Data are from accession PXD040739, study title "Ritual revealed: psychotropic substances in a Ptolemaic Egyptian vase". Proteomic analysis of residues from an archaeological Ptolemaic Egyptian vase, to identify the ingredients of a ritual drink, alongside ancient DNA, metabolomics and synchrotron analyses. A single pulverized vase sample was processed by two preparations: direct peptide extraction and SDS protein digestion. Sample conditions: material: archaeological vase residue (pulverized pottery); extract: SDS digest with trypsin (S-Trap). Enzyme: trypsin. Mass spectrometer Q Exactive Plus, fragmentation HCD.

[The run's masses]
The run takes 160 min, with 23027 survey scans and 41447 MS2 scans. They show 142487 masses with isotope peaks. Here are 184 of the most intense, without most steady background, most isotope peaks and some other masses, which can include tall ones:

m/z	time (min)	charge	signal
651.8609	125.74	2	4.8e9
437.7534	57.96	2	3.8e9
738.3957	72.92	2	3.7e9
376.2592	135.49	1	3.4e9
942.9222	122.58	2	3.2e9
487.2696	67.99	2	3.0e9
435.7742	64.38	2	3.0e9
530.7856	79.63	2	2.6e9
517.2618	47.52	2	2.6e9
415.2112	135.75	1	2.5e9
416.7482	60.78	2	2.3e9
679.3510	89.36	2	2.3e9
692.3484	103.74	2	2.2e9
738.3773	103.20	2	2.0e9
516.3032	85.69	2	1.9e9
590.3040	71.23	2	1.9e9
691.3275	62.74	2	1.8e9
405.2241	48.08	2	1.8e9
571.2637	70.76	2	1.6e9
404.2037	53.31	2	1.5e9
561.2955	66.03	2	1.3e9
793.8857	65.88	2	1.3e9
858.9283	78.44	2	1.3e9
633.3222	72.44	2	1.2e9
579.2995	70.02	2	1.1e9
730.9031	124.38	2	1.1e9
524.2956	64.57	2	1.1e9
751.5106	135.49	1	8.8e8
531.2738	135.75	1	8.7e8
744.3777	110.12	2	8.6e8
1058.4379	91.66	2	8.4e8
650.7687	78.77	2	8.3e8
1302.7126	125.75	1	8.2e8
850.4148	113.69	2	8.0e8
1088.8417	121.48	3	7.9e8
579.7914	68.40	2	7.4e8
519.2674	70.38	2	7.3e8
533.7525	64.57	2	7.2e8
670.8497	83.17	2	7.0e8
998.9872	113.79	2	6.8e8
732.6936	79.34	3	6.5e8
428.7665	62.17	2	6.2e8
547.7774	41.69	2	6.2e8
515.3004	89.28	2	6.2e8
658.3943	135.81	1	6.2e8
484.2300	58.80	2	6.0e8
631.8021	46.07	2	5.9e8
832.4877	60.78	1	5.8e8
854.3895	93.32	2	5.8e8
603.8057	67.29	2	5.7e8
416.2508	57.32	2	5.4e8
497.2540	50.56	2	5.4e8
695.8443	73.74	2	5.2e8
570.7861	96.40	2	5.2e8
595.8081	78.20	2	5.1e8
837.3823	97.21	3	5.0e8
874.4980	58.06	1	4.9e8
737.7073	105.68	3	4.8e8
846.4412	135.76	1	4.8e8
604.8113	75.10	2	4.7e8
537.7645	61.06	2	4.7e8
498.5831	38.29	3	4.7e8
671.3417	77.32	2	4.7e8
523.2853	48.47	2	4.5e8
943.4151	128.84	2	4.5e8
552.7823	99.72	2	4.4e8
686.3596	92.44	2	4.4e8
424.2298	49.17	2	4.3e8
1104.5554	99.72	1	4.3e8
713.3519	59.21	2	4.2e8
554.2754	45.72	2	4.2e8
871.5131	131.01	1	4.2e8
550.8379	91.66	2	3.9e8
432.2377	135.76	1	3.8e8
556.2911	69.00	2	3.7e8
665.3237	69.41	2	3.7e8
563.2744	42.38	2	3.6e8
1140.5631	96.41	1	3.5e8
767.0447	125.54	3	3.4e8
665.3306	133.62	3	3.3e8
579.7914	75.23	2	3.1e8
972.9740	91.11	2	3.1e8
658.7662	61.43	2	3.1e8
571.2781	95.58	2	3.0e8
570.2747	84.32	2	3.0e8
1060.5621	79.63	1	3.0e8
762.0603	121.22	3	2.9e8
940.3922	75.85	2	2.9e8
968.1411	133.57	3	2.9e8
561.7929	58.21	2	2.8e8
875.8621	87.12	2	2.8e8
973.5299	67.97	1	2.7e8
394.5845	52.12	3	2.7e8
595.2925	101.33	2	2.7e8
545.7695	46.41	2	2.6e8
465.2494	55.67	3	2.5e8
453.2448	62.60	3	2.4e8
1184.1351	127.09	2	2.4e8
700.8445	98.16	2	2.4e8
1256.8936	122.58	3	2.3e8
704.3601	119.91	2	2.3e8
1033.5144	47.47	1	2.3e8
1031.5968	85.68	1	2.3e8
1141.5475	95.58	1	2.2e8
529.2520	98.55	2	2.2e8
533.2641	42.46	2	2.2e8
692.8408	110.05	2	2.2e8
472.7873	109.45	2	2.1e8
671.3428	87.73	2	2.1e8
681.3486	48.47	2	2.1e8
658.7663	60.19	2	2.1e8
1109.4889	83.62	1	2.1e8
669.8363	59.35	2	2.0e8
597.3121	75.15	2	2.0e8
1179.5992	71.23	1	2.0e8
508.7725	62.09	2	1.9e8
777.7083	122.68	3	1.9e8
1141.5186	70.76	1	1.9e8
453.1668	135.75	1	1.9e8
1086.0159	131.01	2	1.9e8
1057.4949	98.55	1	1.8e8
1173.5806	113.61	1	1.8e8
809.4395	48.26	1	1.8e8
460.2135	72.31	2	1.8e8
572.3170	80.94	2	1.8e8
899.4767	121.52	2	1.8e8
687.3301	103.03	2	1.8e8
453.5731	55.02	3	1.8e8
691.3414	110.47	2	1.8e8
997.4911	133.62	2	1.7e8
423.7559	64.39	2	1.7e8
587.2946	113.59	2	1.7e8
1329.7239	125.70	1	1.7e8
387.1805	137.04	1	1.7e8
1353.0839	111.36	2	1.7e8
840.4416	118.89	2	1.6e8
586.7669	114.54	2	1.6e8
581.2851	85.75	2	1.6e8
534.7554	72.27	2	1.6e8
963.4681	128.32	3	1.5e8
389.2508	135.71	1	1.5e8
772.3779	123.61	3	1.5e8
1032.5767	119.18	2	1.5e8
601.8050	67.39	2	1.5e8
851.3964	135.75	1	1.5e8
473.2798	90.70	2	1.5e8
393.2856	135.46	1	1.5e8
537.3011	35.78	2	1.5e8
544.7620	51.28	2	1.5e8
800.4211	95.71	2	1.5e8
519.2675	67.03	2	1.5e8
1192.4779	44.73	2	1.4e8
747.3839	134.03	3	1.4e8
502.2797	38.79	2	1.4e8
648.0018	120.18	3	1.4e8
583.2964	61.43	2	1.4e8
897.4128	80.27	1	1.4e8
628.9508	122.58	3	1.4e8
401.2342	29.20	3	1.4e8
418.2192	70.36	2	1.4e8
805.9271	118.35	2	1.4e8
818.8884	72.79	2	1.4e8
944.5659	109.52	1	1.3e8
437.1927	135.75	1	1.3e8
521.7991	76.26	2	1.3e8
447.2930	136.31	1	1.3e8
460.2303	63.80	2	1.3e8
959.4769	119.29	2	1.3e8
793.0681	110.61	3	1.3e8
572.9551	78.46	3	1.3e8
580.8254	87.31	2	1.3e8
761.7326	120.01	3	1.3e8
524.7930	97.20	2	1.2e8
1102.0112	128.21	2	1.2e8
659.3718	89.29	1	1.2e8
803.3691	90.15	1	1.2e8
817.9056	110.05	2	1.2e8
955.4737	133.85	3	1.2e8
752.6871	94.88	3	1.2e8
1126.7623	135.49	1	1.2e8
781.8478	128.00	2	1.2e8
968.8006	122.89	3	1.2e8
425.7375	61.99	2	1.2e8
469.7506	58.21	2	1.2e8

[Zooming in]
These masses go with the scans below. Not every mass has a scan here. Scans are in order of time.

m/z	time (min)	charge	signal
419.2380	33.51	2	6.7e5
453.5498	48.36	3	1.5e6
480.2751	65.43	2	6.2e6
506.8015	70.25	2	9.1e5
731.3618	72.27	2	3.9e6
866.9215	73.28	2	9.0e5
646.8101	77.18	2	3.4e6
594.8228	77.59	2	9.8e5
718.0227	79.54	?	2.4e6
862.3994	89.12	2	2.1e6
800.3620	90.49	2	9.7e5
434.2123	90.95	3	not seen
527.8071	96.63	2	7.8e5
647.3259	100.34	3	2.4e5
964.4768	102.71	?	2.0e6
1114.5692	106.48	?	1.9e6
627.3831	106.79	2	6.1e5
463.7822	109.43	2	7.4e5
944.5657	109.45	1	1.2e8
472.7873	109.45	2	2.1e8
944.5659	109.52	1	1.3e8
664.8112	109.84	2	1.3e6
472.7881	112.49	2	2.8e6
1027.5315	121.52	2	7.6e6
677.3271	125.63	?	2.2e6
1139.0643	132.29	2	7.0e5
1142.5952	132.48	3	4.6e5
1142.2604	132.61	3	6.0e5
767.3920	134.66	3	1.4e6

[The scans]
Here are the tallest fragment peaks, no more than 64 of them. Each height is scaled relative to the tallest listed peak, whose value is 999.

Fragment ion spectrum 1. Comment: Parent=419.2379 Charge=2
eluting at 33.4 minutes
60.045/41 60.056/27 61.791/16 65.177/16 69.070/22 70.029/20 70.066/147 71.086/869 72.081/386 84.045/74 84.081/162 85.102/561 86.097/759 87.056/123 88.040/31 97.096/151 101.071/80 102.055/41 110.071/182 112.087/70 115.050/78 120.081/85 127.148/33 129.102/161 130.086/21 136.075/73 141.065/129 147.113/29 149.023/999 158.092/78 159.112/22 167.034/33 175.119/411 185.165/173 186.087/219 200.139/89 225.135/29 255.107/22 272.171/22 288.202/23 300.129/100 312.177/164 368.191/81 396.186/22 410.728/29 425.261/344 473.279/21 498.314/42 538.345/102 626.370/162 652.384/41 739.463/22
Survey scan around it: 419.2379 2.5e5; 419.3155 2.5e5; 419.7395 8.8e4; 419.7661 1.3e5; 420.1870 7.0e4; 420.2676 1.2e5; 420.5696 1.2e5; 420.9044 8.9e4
Best candidate: GGANILHR
Estimated confidence: confident
Annotated peaks:
L/I immonium 86.097
a2 87.056
H immonium 110.071
R-NH3 immonium 112.087
b2 115.050
a3 158.092
y1 175.119
b3 186.087
b4 300.129
y2 312.177
b5-NH3 396.186
parent-NH3++ 410.728
y3 425.261
y4 538.345
y5 652.384

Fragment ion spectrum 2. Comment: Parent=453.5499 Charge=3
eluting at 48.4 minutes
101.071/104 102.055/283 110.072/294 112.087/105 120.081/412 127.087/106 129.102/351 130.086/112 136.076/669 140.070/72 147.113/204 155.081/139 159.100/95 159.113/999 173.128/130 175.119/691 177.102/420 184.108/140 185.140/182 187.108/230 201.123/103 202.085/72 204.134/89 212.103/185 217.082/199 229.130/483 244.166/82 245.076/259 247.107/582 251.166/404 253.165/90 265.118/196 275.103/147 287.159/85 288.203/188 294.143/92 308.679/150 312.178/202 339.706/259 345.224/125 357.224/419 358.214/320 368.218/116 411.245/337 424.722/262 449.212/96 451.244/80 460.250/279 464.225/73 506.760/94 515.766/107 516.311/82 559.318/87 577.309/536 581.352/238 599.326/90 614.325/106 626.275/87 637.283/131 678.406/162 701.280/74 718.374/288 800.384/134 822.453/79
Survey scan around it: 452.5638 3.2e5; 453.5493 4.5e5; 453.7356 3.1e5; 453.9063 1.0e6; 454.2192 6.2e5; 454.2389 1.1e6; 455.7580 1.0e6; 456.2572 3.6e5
Best candidate: EYDESGPGIVHR
Estimated confidence: confident
Annotated peaks:
a1 102.055
H immonium 110.072
R-NH3 immonium 112.087
Y immonium 136.076
y1 175.119
internal-GPG 212.103
a2 265.118
b2-H2O 275.103
y2 312.178
y6++ 339.706
y7++ 368.218
y3 411.245
y5 581.352
y6 678.406
y8 822.453

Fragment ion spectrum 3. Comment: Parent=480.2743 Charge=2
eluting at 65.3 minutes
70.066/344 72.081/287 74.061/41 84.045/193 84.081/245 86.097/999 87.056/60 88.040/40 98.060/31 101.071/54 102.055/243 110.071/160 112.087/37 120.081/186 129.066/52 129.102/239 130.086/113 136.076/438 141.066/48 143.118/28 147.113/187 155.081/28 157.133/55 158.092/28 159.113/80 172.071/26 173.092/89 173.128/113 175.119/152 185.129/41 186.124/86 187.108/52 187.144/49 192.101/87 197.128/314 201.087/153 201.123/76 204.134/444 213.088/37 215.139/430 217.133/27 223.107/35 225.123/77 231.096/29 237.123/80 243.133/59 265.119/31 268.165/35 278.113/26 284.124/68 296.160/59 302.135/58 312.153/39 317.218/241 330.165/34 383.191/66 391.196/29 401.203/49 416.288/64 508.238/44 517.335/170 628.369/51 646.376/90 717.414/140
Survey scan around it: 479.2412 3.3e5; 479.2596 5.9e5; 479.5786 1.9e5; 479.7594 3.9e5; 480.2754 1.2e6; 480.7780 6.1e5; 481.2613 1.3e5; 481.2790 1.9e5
Best candidate: ELAETVIGK
Estimated confidence: confident
Annotated peaks:
V immonium 72.081
T immonium 74.061
E-H2O immonium 84.045
K-NH3 immonium 84.081
L/I immonium 86.097
a1 102.055
y1-H2O 129.102
y1-NH3 130.086
y1 147.113
internal-LA-CO 157.133
internal-AE-CO 173.092
internal-TV-CO 173.128
internal-LA 185.129
y2-H2O 186.124
y2-NH3 187.108
internal-AE 201.087
internal-TV 201.123
y2 204.134
internal-ET-H2O 213.088
a2 215.139
b2-H2O 225.123
internal-ET 231.096
b2 243.133
internal-AET-H2O 284.124
b3-H2O 296.160
internal-AET 302.135
internal-ETV-H2O 312.153
y3 317.218
internal-ETV 330.165
internal-AETV 401.203
y4 416.288
y5 517.335
y6-H2O 628.369
y6 646.376
y7 717.414

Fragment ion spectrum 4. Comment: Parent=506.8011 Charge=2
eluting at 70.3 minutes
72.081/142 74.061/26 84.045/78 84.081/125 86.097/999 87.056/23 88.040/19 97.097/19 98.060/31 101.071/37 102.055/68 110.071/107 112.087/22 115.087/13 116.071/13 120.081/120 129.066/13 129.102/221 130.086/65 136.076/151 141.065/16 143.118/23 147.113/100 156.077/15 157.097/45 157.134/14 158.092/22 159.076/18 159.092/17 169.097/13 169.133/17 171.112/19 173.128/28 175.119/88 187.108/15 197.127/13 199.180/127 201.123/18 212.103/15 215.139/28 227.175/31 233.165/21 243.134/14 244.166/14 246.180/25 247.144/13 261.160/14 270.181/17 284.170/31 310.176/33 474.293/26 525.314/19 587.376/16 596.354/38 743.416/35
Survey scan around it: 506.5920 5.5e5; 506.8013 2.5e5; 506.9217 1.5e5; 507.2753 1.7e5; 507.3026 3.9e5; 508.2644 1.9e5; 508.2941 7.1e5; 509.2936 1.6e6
Best candidate: GVIFAAGLHK
Estimated confidence: confident
Annotated peaks:
V immonium 72.081
K-NH3 immonium 84.081
L/I immonium 86.097
internal-AG-CO 101.071
H immonium 110.071
F immonium 120.081
internal-AG 129.066
a2 129.102
y1-NH3 130.086
internal-GL-CO 143.118
y1 147.113
b2 157.097
internal-GL 171.112
internal-IF-CO 233.165
internal-IF 261.160
b3 270.181
y2 284.170
y5 525.314
y6 596.354
y7 743.416

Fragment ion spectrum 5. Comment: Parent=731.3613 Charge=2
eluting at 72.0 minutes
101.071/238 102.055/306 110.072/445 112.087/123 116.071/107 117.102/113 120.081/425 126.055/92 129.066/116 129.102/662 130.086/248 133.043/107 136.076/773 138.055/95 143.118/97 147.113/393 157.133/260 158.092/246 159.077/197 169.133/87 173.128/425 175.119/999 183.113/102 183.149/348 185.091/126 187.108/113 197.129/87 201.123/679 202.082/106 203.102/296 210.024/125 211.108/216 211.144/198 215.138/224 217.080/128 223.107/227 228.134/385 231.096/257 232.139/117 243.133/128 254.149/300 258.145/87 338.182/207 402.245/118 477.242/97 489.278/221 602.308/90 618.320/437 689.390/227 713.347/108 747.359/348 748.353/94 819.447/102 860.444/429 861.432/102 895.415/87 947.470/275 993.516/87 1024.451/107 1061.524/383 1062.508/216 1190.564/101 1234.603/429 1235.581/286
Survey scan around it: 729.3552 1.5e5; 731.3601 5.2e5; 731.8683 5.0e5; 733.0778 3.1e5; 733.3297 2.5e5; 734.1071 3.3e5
Best candidate: ASLENSLEETK(fo)GR
Estimated confidence: fairly confident
Annotated peaks:
E immonium 102.055
R-NH3 immonium 112.087
y1-NH3 158.092
b2 159.077
y1 175.119
y2 232.139
b3-H2O 254.149
y4 489.278
y5 618.320
y6 747.359
y7 860.444
y8 947.470
y9 1061.524
y10 1190.564

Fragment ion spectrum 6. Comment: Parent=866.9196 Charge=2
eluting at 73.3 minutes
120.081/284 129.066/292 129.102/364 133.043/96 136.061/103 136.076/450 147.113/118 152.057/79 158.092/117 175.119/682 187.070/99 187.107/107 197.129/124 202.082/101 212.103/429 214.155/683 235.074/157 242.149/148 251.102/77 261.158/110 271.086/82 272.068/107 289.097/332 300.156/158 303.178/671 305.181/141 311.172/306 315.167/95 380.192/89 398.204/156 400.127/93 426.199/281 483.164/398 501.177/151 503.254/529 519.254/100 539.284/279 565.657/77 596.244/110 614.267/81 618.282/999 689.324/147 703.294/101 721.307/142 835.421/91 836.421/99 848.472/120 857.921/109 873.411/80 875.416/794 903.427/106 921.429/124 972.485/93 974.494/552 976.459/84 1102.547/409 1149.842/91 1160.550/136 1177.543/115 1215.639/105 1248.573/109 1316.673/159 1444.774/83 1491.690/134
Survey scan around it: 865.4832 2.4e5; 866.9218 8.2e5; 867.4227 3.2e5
Best candidate: QC(cam)QTLQVSVADAEQR
Estimated confidence: confident
Annotated peaks:
C(cam) immonium 133.043
y1-NH3 158.092
y1 175.119
internal-AD 187.070
internal-VS 187.107
internal-LQ-CO 214.155
internal-LQ 242.149
b2-H2O 271.086
b2-NH3 272.068
b2 289.097
y2 303.178
internal-QVS 315.167
b3-NH3 400.127
b4-NH3 501.177
y4 503.254
b5-NH3 614.267
y5 618.282
y6 689.324
parent-H2O++ 857.921
y8 875.416
y9 974.494
y10 1102.547
y11 1215.639
y12 1316.673

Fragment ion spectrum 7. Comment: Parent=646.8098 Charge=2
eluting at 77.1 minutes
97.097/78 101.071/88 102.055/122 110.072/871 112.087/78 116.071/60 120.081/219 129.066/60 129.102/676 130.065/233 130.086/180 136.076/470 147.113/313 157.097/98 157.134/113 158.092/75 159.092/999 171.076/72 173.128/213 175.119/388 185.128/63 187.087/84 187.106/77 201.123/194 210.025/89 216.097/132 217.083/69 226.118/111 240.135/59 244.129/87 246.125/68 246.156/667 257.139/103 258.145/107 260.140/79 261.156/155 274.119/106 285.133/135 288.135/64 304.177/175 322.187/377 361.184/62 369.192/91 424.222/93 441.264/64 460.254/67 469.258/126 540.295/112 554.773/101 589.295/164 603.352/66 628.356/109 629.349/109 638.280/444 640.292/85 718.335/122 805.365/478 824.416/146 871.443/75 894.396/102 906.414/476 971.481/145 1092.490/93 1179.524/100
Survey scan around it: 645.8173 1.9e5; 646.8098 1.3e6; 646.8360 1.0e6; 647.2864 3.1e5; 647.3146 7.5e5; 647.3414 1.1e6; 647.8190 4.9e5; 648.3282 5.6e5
Best candidate: LSWTSEEVDAR
Estimated confidence: confident
Annotated peaks:
E immonium 102.055
R-NH3 immonium 112.087
y1-NH3 158.092
W immonium 159.092
a2 173.128
y1 175.119
b2 201.123
y2 246.156
y3 361.184
b3-H2O 369.192
y4 460.254
y5 589.295
y6 718.335
y7 805.365
y8 906.414
y9 1092.490
y10 1179.524
Further peaks fit a co-eluting peptide: ALHFAISEYNK, 2+, precursor 646.83. Ions: y1 147.113, b2 185.128, y2 261.156, b3 322.187, y3 424.222, b4 469.258, b5 540.295, y5 640.292, y7 824.416, y8 971.481

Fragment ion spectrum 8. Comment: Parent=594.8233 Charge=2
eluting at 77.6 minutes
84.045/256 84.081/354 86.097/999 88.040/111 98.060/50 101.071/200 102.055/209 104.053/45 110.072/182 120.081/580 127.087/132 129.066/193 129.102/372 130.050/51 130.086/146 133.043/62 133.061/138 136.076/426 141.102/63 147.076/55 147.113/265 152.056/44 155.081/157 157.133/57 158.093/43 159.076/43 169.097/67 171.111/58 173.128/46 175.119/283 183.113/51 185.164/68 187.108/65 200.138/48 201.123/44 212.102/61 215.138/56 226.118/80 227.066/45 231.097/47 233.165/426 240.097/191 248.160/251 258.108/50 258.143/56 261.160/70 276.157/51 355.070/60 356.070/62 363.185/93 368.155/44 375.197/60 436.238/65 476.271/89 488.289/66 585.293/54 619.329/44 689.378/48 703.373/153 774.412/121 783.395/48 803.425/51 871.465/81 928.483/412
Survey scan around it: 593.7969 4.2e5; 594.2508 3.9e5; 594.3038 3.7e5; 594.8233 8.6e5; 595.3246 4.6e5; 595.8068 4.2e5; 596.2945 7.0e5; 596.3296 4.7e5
Best candidate: FIGPASQLAER
Estimated confidence: confident
Annotated peaks:
E-H2O immonium 84.045
L/I immonium 86.097
Q immonium 101.071
E immonium 102.055
F immonium 120.081
y1-NH3 158.093
y1 175.119
internal-GPA 226.118
a2 233.165
b2 261.160
y3 375.197
y8++ 436.238
y4 488.289
y6 703.373
y7 774.412
y8 871.465
y9 928.483

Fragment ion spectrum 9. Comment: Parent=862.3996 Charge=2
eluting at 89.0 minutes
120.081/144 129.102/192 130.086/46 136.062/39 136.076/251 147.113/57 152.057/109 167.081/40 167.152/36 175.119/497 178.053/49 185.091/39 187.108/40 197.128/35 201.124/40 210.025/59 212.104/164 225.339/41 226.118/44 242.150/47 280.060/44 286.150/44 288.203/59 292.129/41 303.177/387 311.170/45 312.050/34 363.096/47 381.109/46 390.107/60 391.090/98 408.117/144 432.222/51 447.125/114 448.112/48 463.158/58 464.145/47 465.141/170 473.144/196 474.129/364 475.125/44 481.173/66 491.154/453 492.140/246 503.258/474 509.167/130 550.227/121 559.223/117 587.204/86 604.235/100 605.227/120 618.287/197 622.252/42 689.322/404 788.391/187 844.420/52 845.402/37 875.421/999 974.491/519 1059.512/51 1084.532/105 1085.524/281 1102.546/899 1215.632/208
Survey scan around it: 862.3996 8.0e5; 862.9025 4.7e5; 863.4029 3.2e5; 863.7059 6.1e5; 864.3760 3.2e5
Relative to scan 6, this peptide measures about 9.04 Da lighter. The peaks in common include scan 6's y2, y4, y5, y6, y8, y9, y10 and y11. Shifted by that mass: that scan's b2 to 280.060.
Best candidate: QC(triox)QTLQVSVADAEQR
Estimated confidence: fairly confident
Annotated peaks:
y1 175.119
internal-VS 187.108
internal-LQ 242.150
b2 280.060
y2-NH3 286.150
y2 303.177
internal-C(triox)QT-H2O 363.096
internal-C(triox)QT 381.109
b3-H2O 390.107
b3-NH3 391.090
b3 408.117
y3 432.222
a4 481.173
b4-H2O 491.154
b4-NH3 492.140
y4 503.258
b4 509.167
b5-H2O 604.235
b5-NH3 605.227
y5 618.287
b5 622.252
y6 689.322
y7 788.391
y8 875.421
y9 974.491
y10-H2O 1084.532
y10-NH3 1085.524
y10 1102.546
y11 1215.632

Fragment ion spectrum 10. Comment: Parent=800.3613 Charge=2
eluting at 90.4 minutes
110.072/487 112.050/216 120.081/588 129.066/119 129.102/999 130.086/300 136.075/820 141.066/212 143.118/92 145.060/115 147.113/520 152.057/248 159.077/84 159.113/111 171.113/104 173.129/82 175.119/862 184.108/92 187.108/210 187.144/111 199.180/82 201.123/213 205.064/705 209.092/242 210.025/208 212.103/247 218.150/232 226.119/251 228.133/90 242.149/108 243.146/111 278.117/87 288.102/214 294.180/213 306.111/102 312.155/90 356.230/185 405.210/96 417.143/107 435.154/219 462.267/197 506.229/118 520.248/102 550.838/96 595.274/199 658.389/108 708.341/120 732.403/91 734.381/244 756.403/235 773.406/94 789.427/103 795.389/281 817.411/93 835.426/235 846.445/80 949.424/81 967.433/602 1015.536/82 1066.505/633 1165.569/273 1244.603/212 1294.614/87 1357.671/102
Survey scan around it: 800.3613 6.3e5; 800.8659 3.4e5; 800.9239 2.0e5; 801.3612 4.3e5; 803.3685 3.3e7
Best candidate: M(ox)GTEVPGDSLGDEFK via the M+2 peak
Estimated confidence: fairly confident
Alternative assignments: M(ox)GTEPVGDSLGDEFK via the M+2 peak - doubtful
The order of two neighbouring residues is in doubt.
Annotated peaks (best match):
F immonium 120.081
y1-H2O 129.102
y1-NH3 130.086
b2-CH4SO 141.066
y1 147.113
b2 205.064
a3 278.117
b3-H2O 288.102
y2 294.180
b3 306.111
y3-H2O 405.210
b4-H2O 417.143
b4 435.154
y5 595.274
y7 795.389
y9-H2O 949.424
y9 967.433

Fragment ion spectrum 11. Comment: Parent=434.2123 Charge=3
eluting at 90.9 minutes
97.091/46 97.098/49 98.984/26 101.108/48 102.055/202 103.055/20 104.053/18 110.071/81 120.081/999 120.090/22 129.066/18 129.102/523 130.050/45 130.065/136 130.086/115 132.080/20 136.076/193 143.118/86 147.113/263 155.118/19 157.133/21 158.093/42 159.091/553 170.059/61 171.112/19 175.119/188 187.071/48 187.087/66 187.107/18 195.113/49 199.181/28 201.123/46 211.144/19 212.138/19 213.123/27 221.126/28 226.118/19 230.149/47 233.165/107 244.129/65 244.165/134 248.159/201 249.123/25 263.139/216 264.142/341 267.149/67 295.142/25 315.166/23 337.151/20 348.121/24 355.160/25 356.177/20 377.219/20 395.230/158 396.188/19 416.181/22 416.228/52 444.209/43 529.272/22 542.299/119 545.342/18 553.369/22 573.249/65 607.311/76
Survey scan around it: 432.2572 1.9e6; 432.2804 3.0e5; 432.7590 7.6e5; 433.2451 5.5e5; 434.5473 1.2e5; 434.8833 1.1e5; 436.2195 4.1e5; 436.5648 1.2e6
Best candidate: KDAEEWFFTK
Estimated confidence: confident
Annotated peaks:
a1 101.108
E immonium 102.055
F immonium 120.081
y1-H2O 129.102
y1-NH3 130.086
y1 147.113
W immonium 159.091
internal-DA 187.071
internal-FT-CO 221.126
b2-H2O 226.118
y2-H2O 230.149
b2 244.129
y2 248.159
internal-FT 249.123
y4-NH3++ 263.139
internal-FF-CO 267.149
internal-FF 295.142
b3 315.166
y5-NH3++ 356.177
y3-H2O 377.219
y3 395.230
internal-FFT 396.188
b4 444.209
y4 542.299
b5 573.249

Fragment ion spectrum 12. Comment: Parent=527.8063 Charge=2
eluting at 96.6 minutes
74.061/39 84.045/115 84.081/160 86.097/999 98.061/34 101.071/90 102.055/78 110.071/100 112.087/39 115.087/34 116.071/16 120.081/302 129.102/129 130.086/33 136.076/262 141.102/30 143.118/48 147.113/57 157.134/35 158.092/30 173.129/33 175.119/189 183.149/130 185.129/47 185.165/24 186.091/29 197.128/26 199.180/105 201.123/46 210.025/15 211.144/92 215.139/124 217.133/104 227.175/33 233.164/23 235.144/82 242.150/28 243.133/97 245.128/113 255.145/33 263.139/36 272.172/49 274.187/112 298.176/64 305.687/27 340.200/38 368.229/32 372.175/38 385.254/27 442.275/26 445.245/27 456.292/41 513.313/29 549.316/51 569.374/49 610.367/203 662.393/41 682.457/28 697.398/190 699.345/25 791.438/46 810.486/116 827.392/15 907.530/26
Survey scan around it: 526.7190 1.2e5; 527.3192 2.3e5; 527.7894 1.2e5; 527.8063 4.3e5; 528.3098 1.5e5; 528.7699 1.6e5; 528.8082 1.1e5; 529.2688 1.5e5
Best candidate: SLPFPAPGLR
Estimated confidence: confident
Annotated peaks:
L/I immonium 86.097
R-NH3 immonium 112.087
F immonium 120.081
y1-NH3 158.092
a2 173.129
y1 175.119
b2 201.123
b3 298.176
y6++ 305.687
y4 442.275
b4 445.245
y5 513.313
y6 610.367

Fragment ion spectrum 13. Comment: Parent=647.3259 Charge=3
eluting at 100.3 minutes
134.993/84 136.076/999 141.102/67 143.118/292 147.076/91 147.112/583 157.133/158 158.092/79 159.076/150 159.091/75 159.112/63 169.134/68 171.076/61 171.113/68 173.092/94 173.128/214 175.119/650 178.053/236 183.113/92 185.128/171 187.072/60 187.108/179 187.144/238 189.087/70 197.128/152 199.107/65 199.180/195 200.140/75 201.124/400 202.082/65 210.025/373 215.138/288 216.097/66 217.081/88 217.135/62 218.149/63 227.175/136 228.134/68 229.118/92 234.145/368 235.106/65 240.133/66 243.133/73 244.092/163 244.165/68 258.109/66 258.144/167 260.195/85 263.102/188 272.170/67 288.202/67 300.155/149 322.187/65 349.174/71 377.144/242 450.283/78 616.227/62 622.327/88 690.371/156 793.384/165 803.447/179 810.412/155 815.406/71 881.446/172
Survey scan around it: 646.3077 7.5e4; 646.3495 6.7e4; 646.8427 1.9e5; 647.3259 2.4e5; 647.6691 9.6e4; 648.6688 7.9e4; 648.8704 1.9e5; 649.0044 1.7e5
Best candidate: unknown

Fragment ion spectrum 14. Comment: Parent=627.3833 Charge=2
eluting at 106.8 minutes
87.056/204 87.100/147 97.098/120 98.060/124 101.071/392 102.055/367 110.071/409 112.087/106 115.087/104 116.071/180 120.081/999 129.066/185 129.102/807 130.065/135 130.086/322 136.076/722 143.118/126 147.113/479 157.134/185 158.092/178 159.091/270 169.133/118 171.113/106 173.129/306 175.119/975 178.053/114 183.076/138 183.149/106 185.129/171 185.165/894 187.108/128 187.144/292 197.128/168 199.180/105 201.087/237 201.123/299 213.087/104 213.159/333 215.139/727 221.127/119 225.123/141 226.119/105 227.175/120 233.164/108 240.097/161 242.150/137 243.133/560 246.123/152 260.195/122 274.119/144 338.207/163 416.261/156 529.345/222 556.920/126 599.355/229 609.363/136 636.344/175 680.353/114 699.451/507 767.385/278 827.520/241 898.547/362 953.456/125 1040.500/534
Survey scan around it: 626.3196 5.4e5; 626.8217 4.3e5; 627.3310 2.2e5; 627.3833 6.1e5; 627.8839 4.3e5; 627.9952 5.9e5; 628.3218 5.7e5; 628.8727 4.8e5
Best candidate: ELLAQGIILQR
Estimated confidence: confident
Annotated peaks:
Q immonium 101.071
a1 102.055
R-NH3 immonium 112.087
y1-NH3 158.092
y1 175.119
a2 215.139
b2-H2O 225.123
b2 243.133
b3-H2O 338.207
y3 416.261
y4 529.345
y6 699.451
y8 898.547

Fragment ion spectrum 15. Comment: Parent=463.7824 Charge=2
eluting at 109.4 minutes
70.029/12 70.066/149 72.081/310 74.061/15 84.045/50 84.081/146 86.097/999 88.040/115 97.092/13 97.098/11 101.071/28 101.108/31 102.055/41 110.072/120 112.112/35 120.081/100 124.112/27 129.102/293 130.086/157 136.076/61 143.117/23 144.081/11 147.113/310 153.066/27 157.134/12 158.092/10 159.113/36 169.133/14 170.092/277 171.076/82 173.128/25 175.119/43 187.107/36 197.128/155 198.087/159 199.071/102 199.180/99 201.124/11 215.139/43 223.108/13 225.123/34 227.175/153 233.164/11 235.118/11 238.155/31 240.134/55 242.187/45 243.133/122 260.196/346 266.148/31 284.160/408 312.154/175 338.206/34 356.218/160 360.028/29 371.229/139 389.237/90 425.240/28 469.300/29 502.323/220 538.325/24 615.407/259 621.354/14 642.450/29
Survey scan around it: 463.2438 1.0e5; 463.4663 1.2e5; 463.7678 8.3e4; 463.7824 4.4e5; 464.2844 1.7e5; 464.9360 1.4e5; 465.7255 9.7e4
Best candidate: (pyro)-QSLILEIK
Estimated confidence: confident
Annotated peaks:
a1 84.045
K-NH3 immonium 84.081
L/I immonium 86.097
Q immonium 101.071
K immonium 101.108
E immonium 102.055
y1-H2O 129.102
y1-NH3 130.086
y1 147.113
a2 171.076
internal-SL-CO 173.128
b2 199.071
internal-LI-CO 199.180
internal-SL 201.124
internal-LE-CO 215.139
internal-LE-H2O 225.123
internal-LI 227.175
y2-H2O 242.187
internal-LE 243.133
y2 260.196
a3 284.160
b3 312.154
internal-ILE-H2O 338.206
internal-ILE 356.218
y3-H2O 371.229
y3 389.237
b4 425.240
internal-LILE 469.300
y4 502.323
b5 538.325
y5 615.407

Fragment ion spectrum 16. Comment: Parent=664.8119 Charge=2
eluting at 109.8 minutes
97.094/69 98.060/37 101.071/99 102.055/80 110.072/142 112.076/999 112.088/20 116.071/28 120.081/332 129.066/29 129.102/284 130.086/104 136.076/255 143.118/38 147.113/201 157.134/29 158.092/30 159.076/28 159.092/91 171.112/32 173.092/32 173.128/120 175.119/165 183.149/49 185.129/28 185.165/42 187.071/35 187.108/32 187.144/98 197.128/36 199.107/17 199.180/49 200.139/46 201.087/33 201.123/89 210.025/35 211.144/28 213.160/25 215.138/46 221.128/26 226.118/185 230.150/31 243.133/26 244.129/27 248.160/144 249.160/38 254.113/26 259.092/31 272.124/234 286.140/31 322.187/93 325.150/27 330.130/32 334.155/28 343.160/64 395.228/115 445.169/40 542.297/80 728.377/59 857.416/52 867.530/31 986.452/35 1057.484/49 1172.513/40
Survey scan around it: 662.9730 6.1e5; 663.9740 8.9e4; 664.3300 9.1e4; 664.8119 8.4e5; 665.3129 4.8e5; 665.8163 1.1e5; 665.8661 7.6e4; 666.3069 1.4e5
Relative to scan 11, the neutral mass is about 27.99 Da heavier. Recurring here: that scan's y1, y2, y3 and y4. Moved by the same mass: that scan's b2 to 272.124, b3 to 343.160.
Best candidate: K(fo)DAEEWFFTK
Estimated confidence: leaning
Alternative assignments: (fo)-KDAEEWFFTK - doubtful
The doubt is over which residue is modified.
Annotated peaks (best match):
E immonium 102.055
F immonium 120.081
a1 129.102
y1-NH3 130.086
y1 147.113
W immonium 159.092
y2-H2O 230.150
a2 244.129
y2 248.160
b2-H2O 254.113
b2 272.124
b3-H2O 325.150
internal-AEE 330.130
b3 343.160
y3 395.228
internal-EEW 445.169
y4 542.297
y5 728.377
y6 857.416
y7 986.452
y9 1172.513

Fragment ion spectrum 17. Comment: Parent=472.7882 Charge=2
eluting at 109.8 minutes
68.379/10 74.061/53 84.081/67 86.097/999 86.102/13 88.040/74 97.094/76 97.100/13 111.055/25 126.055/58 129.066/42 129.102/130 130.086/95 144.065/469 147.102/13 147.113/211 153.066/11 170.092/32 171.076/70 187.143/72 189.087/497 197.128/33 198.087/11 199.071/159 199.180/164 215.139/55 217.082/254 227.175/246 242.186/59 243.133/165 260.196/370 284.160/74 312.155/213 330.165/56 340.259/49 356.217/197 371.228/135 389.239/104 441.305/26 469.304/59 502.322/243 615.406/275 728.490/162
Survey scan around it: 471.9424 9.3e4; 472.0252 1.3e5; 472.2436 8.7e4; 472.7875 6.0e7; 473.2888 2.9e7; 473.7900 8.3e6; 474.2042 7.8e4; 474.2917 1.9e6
Best candidate: DTLLLELK
Estimated confidence: fairly confident
Annotated peaks:
T immonium 74.061
K-NH3 immonium 84.081
L/I immonium 86.097
a1 88.040
y1-H2O 129.102
y1-NH3 130.086
y1 147.113
internal-TL-CO 187.143
a2 189.087
internal-TL-H2O 197.128
b2-H2O 199.071
internal-LL-CO 199.180
internal-TL 215.139
b2 217.082
internal-LL 227.175
y2-H2O 242.186
internal-LE 243.133
y2 260.196
b3-H2O 312.155
b3 330.165
internal-LLL 340.259
internal-LLE 356.217
y3-H2O 371.228
y3 389.239
internal-TLLL 441.305
internal-LLLE 469.304
y4 502.322
y5 615.406
y6 728.490

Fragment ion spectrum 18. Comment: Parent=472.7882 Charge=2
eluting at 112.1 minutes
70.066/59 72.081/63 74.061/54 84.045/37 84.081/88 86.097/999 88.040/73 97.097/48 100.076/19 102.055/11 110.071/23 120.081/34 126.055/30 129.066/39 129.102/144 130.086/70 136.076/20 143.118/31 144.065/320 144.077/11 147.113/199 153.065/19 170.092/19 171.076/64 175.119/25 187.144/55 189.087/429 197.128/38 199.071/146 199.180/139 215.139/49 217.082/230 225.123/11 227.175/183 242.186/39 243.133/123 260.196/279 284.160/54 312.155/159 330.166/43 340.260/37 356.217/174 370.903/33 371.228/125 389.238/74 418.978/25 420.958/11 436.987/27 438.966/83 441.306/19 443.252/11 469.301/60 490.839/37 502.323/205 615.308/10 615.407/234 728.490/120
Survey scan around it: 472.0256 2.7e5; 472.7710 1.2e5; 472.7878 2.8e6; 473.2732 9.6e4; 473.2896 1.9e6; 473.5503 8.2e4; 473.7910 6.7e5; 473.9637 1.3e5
The same precursor as scan 17, but 2 min later. Recurring here: scan 17's b2, b3, y1, y2, y3, y4, y5 and y6.
Best candidate: DTLLLELK
Estimated confidence: fairly confident
Annotated peaks:
T immonium 74.061
E-H2O immonium 84.045
K-NH3 immonium 84.081
L/I immonium 86.097
a1 88.040
E immonium 102.055
y1-H2O 129.102
y1-NH3 130.086
y1 147.113
internal-TL-CO 187.144
a2 189.087
internal-TL-H2O 197.128
b2-H2O 199.071
internal-LL-CO 199.180
internal-TL 215.139
b2 217.082
internal-LE-H2O 225.123
internal-LL 227.175
y2-H2O 242.186
internal-LE 243.133
y2 260.196
b3-H2O 312.155
b3 330.166
internal-LLL 340.260
internal-LLE 356.217
y3-H2O 371.228
y3 389.238
internal-TLLL 441.306
b4 443.252
internal-LLLE 469.301
y4 502.323
y5 615.407
y6 728.490

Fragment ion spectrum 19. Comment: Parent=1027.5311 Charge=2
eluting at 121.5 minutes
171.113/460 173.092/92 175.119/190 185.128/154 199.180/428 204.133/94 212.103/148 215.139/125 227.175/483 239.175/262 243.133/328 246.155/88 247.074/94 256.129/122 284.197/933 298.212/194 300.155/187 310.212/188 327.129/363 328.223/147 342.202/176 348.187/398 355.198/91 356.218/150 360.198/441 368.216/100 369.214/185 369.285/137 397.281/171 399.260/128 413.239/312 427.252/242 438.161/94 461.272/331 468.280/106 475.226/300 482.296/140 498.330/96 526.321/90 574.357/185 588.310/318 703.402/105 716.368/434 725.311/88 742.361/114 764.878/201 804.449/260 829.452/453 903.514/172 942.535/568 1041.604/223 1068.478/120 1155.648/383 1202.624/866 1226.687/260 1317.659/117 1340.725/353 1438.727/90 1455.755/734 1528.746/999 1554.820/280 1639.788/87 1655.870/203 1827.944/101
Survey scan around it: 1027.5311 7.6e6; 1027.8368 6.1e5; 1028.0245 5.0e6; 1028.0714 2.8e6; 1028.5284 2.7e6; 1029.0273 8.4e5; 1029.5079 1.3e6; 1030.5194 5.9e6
Best candidate: VALLEPNDPSDVTEIIGSGK
Estimated confidence: fairly confident
Annotated peaks:
b2 171.113
y2 204.133
b3 284.197
internal-ALL 298.212
internal-PND 327.129
y4 348.187
internal-LLE 356.218
a4 369.285
b4 397.281
internal-EIIG 413.239
internal-ALLE 427.252
y5 461.272
a5 498.330
b5 526.321
y6 574.357
y7 703.402
y15++ 764.878
y8 804.449
y9 903.514
y12 1202.624
y13 1317.659
y15 1528.746
y16-H2O 1639.788

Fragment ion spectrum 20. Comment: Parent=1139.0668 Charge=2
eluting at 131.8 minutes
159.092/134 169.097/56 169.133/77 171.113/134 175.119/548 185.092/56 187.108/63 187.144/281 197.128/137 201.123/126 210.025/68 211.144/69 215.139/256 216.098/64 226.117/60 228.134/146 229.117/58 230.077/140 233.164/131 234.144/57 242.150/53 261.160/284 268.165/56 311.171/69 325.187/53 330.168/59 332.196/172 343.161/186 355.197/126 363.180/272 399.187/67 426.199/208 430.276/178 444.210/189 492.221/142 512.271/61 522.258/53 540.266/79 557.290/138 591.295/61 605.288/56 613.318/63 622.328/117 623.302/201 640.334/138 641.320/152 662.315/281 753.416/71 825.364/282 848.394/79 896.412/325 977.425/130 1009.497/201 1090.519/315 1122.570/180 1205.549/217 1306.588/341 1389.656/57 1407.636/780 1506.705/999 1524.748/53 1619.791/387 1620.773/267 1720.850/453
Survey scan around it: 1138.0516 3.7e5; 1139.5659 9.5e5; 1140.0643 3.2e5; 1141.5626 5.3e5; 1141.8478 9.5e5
Best candidate: TLDNLTIVTTDLEQEVEGMR
Estimated confidence: confident
Annotated peaks:
y1 175.119
a2 187.144
b2-H2O 197.128
internal-VT 201.123
b2 215.139
internal-NL 228.134
internal-LD 229.117
internal-DN 230.077
b3 330.168
internal-LDN 343.161
y3 363.180
b4-H2O 426.199
b4 444.210
y4 492.221
b5-NH3 540.266
b5 557.290
y5 591.295
b6-H2O 640.334
b6-NH3 641.320
b7-H2O 753.416
y7 848.394
y8 977.425
y9 1090.519
y10 1205.549
y11 1306.588
y12 1407.636
y13 1506.705
y14 1619.791
y15 1720.850

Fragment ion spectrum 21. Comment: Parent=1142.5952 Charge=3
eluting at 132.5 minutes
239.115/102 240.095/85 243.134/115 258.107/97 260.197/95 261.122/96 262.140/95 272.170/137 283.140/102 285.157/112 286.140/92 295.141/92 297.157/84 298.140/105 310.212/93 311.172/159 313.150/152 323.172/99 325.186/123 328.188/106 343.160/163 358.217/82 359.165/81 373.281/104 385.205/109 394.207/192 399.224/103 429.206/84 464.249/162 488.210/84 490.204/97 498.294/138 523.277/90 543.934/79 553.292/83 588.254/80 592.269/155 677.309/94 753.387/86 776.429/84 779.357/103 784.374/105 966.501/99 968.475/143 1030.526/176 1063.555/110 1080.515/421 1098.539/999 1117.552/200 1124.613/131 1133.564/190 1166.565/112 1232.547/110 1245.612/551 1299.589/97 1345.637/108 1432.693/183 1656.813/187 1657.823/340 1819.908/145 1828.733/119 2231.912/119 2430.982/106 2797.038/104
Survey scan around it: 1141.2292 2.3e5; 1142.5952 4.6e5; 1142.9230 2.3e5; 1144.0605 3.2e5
Best candidate: IDVAVIEASAITEDGGIIPGASVGASPELVQMADK via the M+2 peak
Estimated confidence: fairly confident
Annotated peaks:
y2 262.140
internal-DVA 286.140
internal-PGAS 313.150
b3 328.188
internal-DGGI 343.160
internal-DVAV 385.205
y7-NH3++ 394.207
b4 399.224
b5 498.294
y5 592.269
y9 1030.526
y10 1117.552
y12 1245.612
y17 1656.813
y17 13C 1657.823

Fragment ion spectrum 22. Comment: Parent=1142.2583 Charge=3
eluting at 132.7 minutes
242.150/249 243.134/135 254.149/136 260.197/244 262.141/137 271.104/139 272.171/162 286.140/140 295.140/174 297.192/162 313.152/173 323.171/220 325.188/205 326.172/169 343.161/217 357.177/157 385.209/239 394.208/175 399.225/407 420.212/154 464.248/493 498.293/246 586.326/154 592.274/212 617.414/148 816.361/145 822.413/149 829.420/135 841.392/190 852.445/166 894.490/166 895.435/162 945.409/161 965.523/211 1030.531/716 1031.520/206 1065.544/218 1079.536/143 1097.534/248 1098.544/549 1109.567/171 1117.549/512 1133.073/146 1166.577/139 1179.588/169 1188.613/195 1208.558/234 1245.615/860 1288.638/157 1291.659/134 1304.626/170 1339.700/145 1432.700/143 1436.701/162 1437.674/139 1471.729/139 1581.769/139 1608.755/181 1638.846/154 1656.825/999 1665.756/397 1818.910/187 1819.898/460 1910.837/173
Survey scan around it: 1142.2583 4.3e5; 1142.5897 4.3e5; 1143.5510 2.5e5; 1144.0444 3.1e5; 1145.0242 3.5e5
Best candidate: IDVAVIEASAITEDGGIIPGASVGASPELVQMADK via the M+1 peak
Estimated confidence: fairly confident
Annotated peaks:
y2 262.141
internal-DVA 286.140
internal-PGAS 313.152
internal-DGGI 343.161
internal-DVAV 385.209
y7-NH3++ 394.208
b4 399.225
b5 498.293
y5 592.274
y9 1030.531
y10 1117.549
y11 1188.613
y12 1245.615
y17-H2O 1638.846
y17 1656.825

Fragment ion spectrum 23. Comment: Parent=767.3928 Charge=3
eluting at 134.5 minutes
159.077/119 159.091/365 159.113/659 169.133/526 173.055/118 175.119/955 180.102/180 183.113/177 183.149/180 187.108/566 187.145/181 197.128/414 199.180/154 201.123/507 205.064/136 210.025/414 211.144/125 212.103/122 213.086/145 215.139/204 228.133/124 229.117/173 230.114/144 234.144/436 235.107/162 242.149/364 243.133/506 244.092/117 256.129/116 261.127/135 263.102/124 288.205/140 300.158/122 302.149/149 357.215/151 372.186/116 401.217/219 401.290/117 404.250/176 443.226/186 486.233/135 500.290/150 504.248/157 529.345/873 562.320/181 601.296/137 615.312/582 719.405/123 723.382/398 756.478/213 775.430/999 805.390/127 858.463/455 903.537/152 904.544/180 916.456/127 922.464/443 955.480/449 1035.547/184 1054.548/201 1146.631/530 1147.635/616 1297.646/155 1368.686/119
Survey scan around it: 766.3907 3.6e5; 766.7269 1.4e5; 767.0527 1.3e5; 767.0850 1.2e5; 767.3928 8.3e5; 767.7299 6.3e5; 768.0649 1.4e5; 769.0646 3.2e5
Best candidate: SVLGM(ox)PGFVVDFLM(ox)GGVSAAVSK
Estimated confidence: confident
Annotated peaks:
a2 159.113
b2 187.108
internal-SAA-H2O 212.103
internal-SAA 230.114
y2 234.144
internal-AAV 242.149
internal-PGF 302.149
b4 357.215
internal-PGFV 401.217
y4 404.250
b5-H2O 486.233
internal-PGFVV 500.290
b5 504.248
y6 562.320
b6 601.296
internal-PGFVVD 615.312
y9 775.430
b8 805.390
y10-CH4SO 858.463
y10 922.464
y11 1035.547
y13 1297.646

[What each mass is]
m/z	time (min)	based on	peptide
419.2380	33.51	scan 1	GGANILHR
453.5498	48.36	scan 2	EYDESGPGIVHR
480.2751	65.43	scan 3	ELAETVIGK
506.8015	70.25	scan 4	GVIFAAGLHK
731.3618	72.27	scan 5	ASLENSLEETK(fo)GR
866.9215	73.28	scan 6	QC(cam)QTLQVSVADAEQR
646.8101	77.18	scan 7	LSWTSEEVDAR
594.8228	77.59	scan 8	FIGPASQLAER
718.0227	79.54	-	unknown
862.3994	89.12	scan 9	QC(triox)QTLQVSVADAEQR
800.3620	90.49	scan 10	M(ox)GTEVPGDSLGDEFK via the M+2 peak
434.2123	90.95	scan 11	KDAEEWFFTK
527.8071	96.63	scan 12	SLPFPAPGLR
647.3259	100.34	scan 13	unknown
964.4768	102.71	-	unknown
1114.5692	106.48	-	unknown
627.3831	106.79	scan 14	ELLAQGIILQR
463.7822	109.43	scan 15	(pyro)-QSLILEIK
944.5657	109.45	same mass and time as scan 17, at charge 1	DTLLLELK
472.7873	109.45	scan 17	DTLLLELK
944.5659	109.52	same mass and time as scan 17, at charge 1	DTLLLELK
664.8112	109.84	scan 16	K(fo)DAEEWFFTK (site uncertain)
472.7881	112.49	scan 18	DTLLLELK
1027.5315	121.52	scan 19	VALLEPNDPSDVTEIIGSGK
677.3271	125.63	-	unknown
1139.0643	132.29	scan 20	TLDNLTIVTTDLEQEVEGMR
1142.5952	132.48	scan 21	IDVAVIEASAITEDGGIIPGASVGASPELVQMADK via the M+2 peak
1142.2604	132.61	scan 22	IDVAVIEASAITEDGGIIPGASVGASPELVQMADK via the M+1 peak
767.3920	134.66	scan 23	SVLGM(ox)PGFVVDFLM(ox)GGVSAAVSK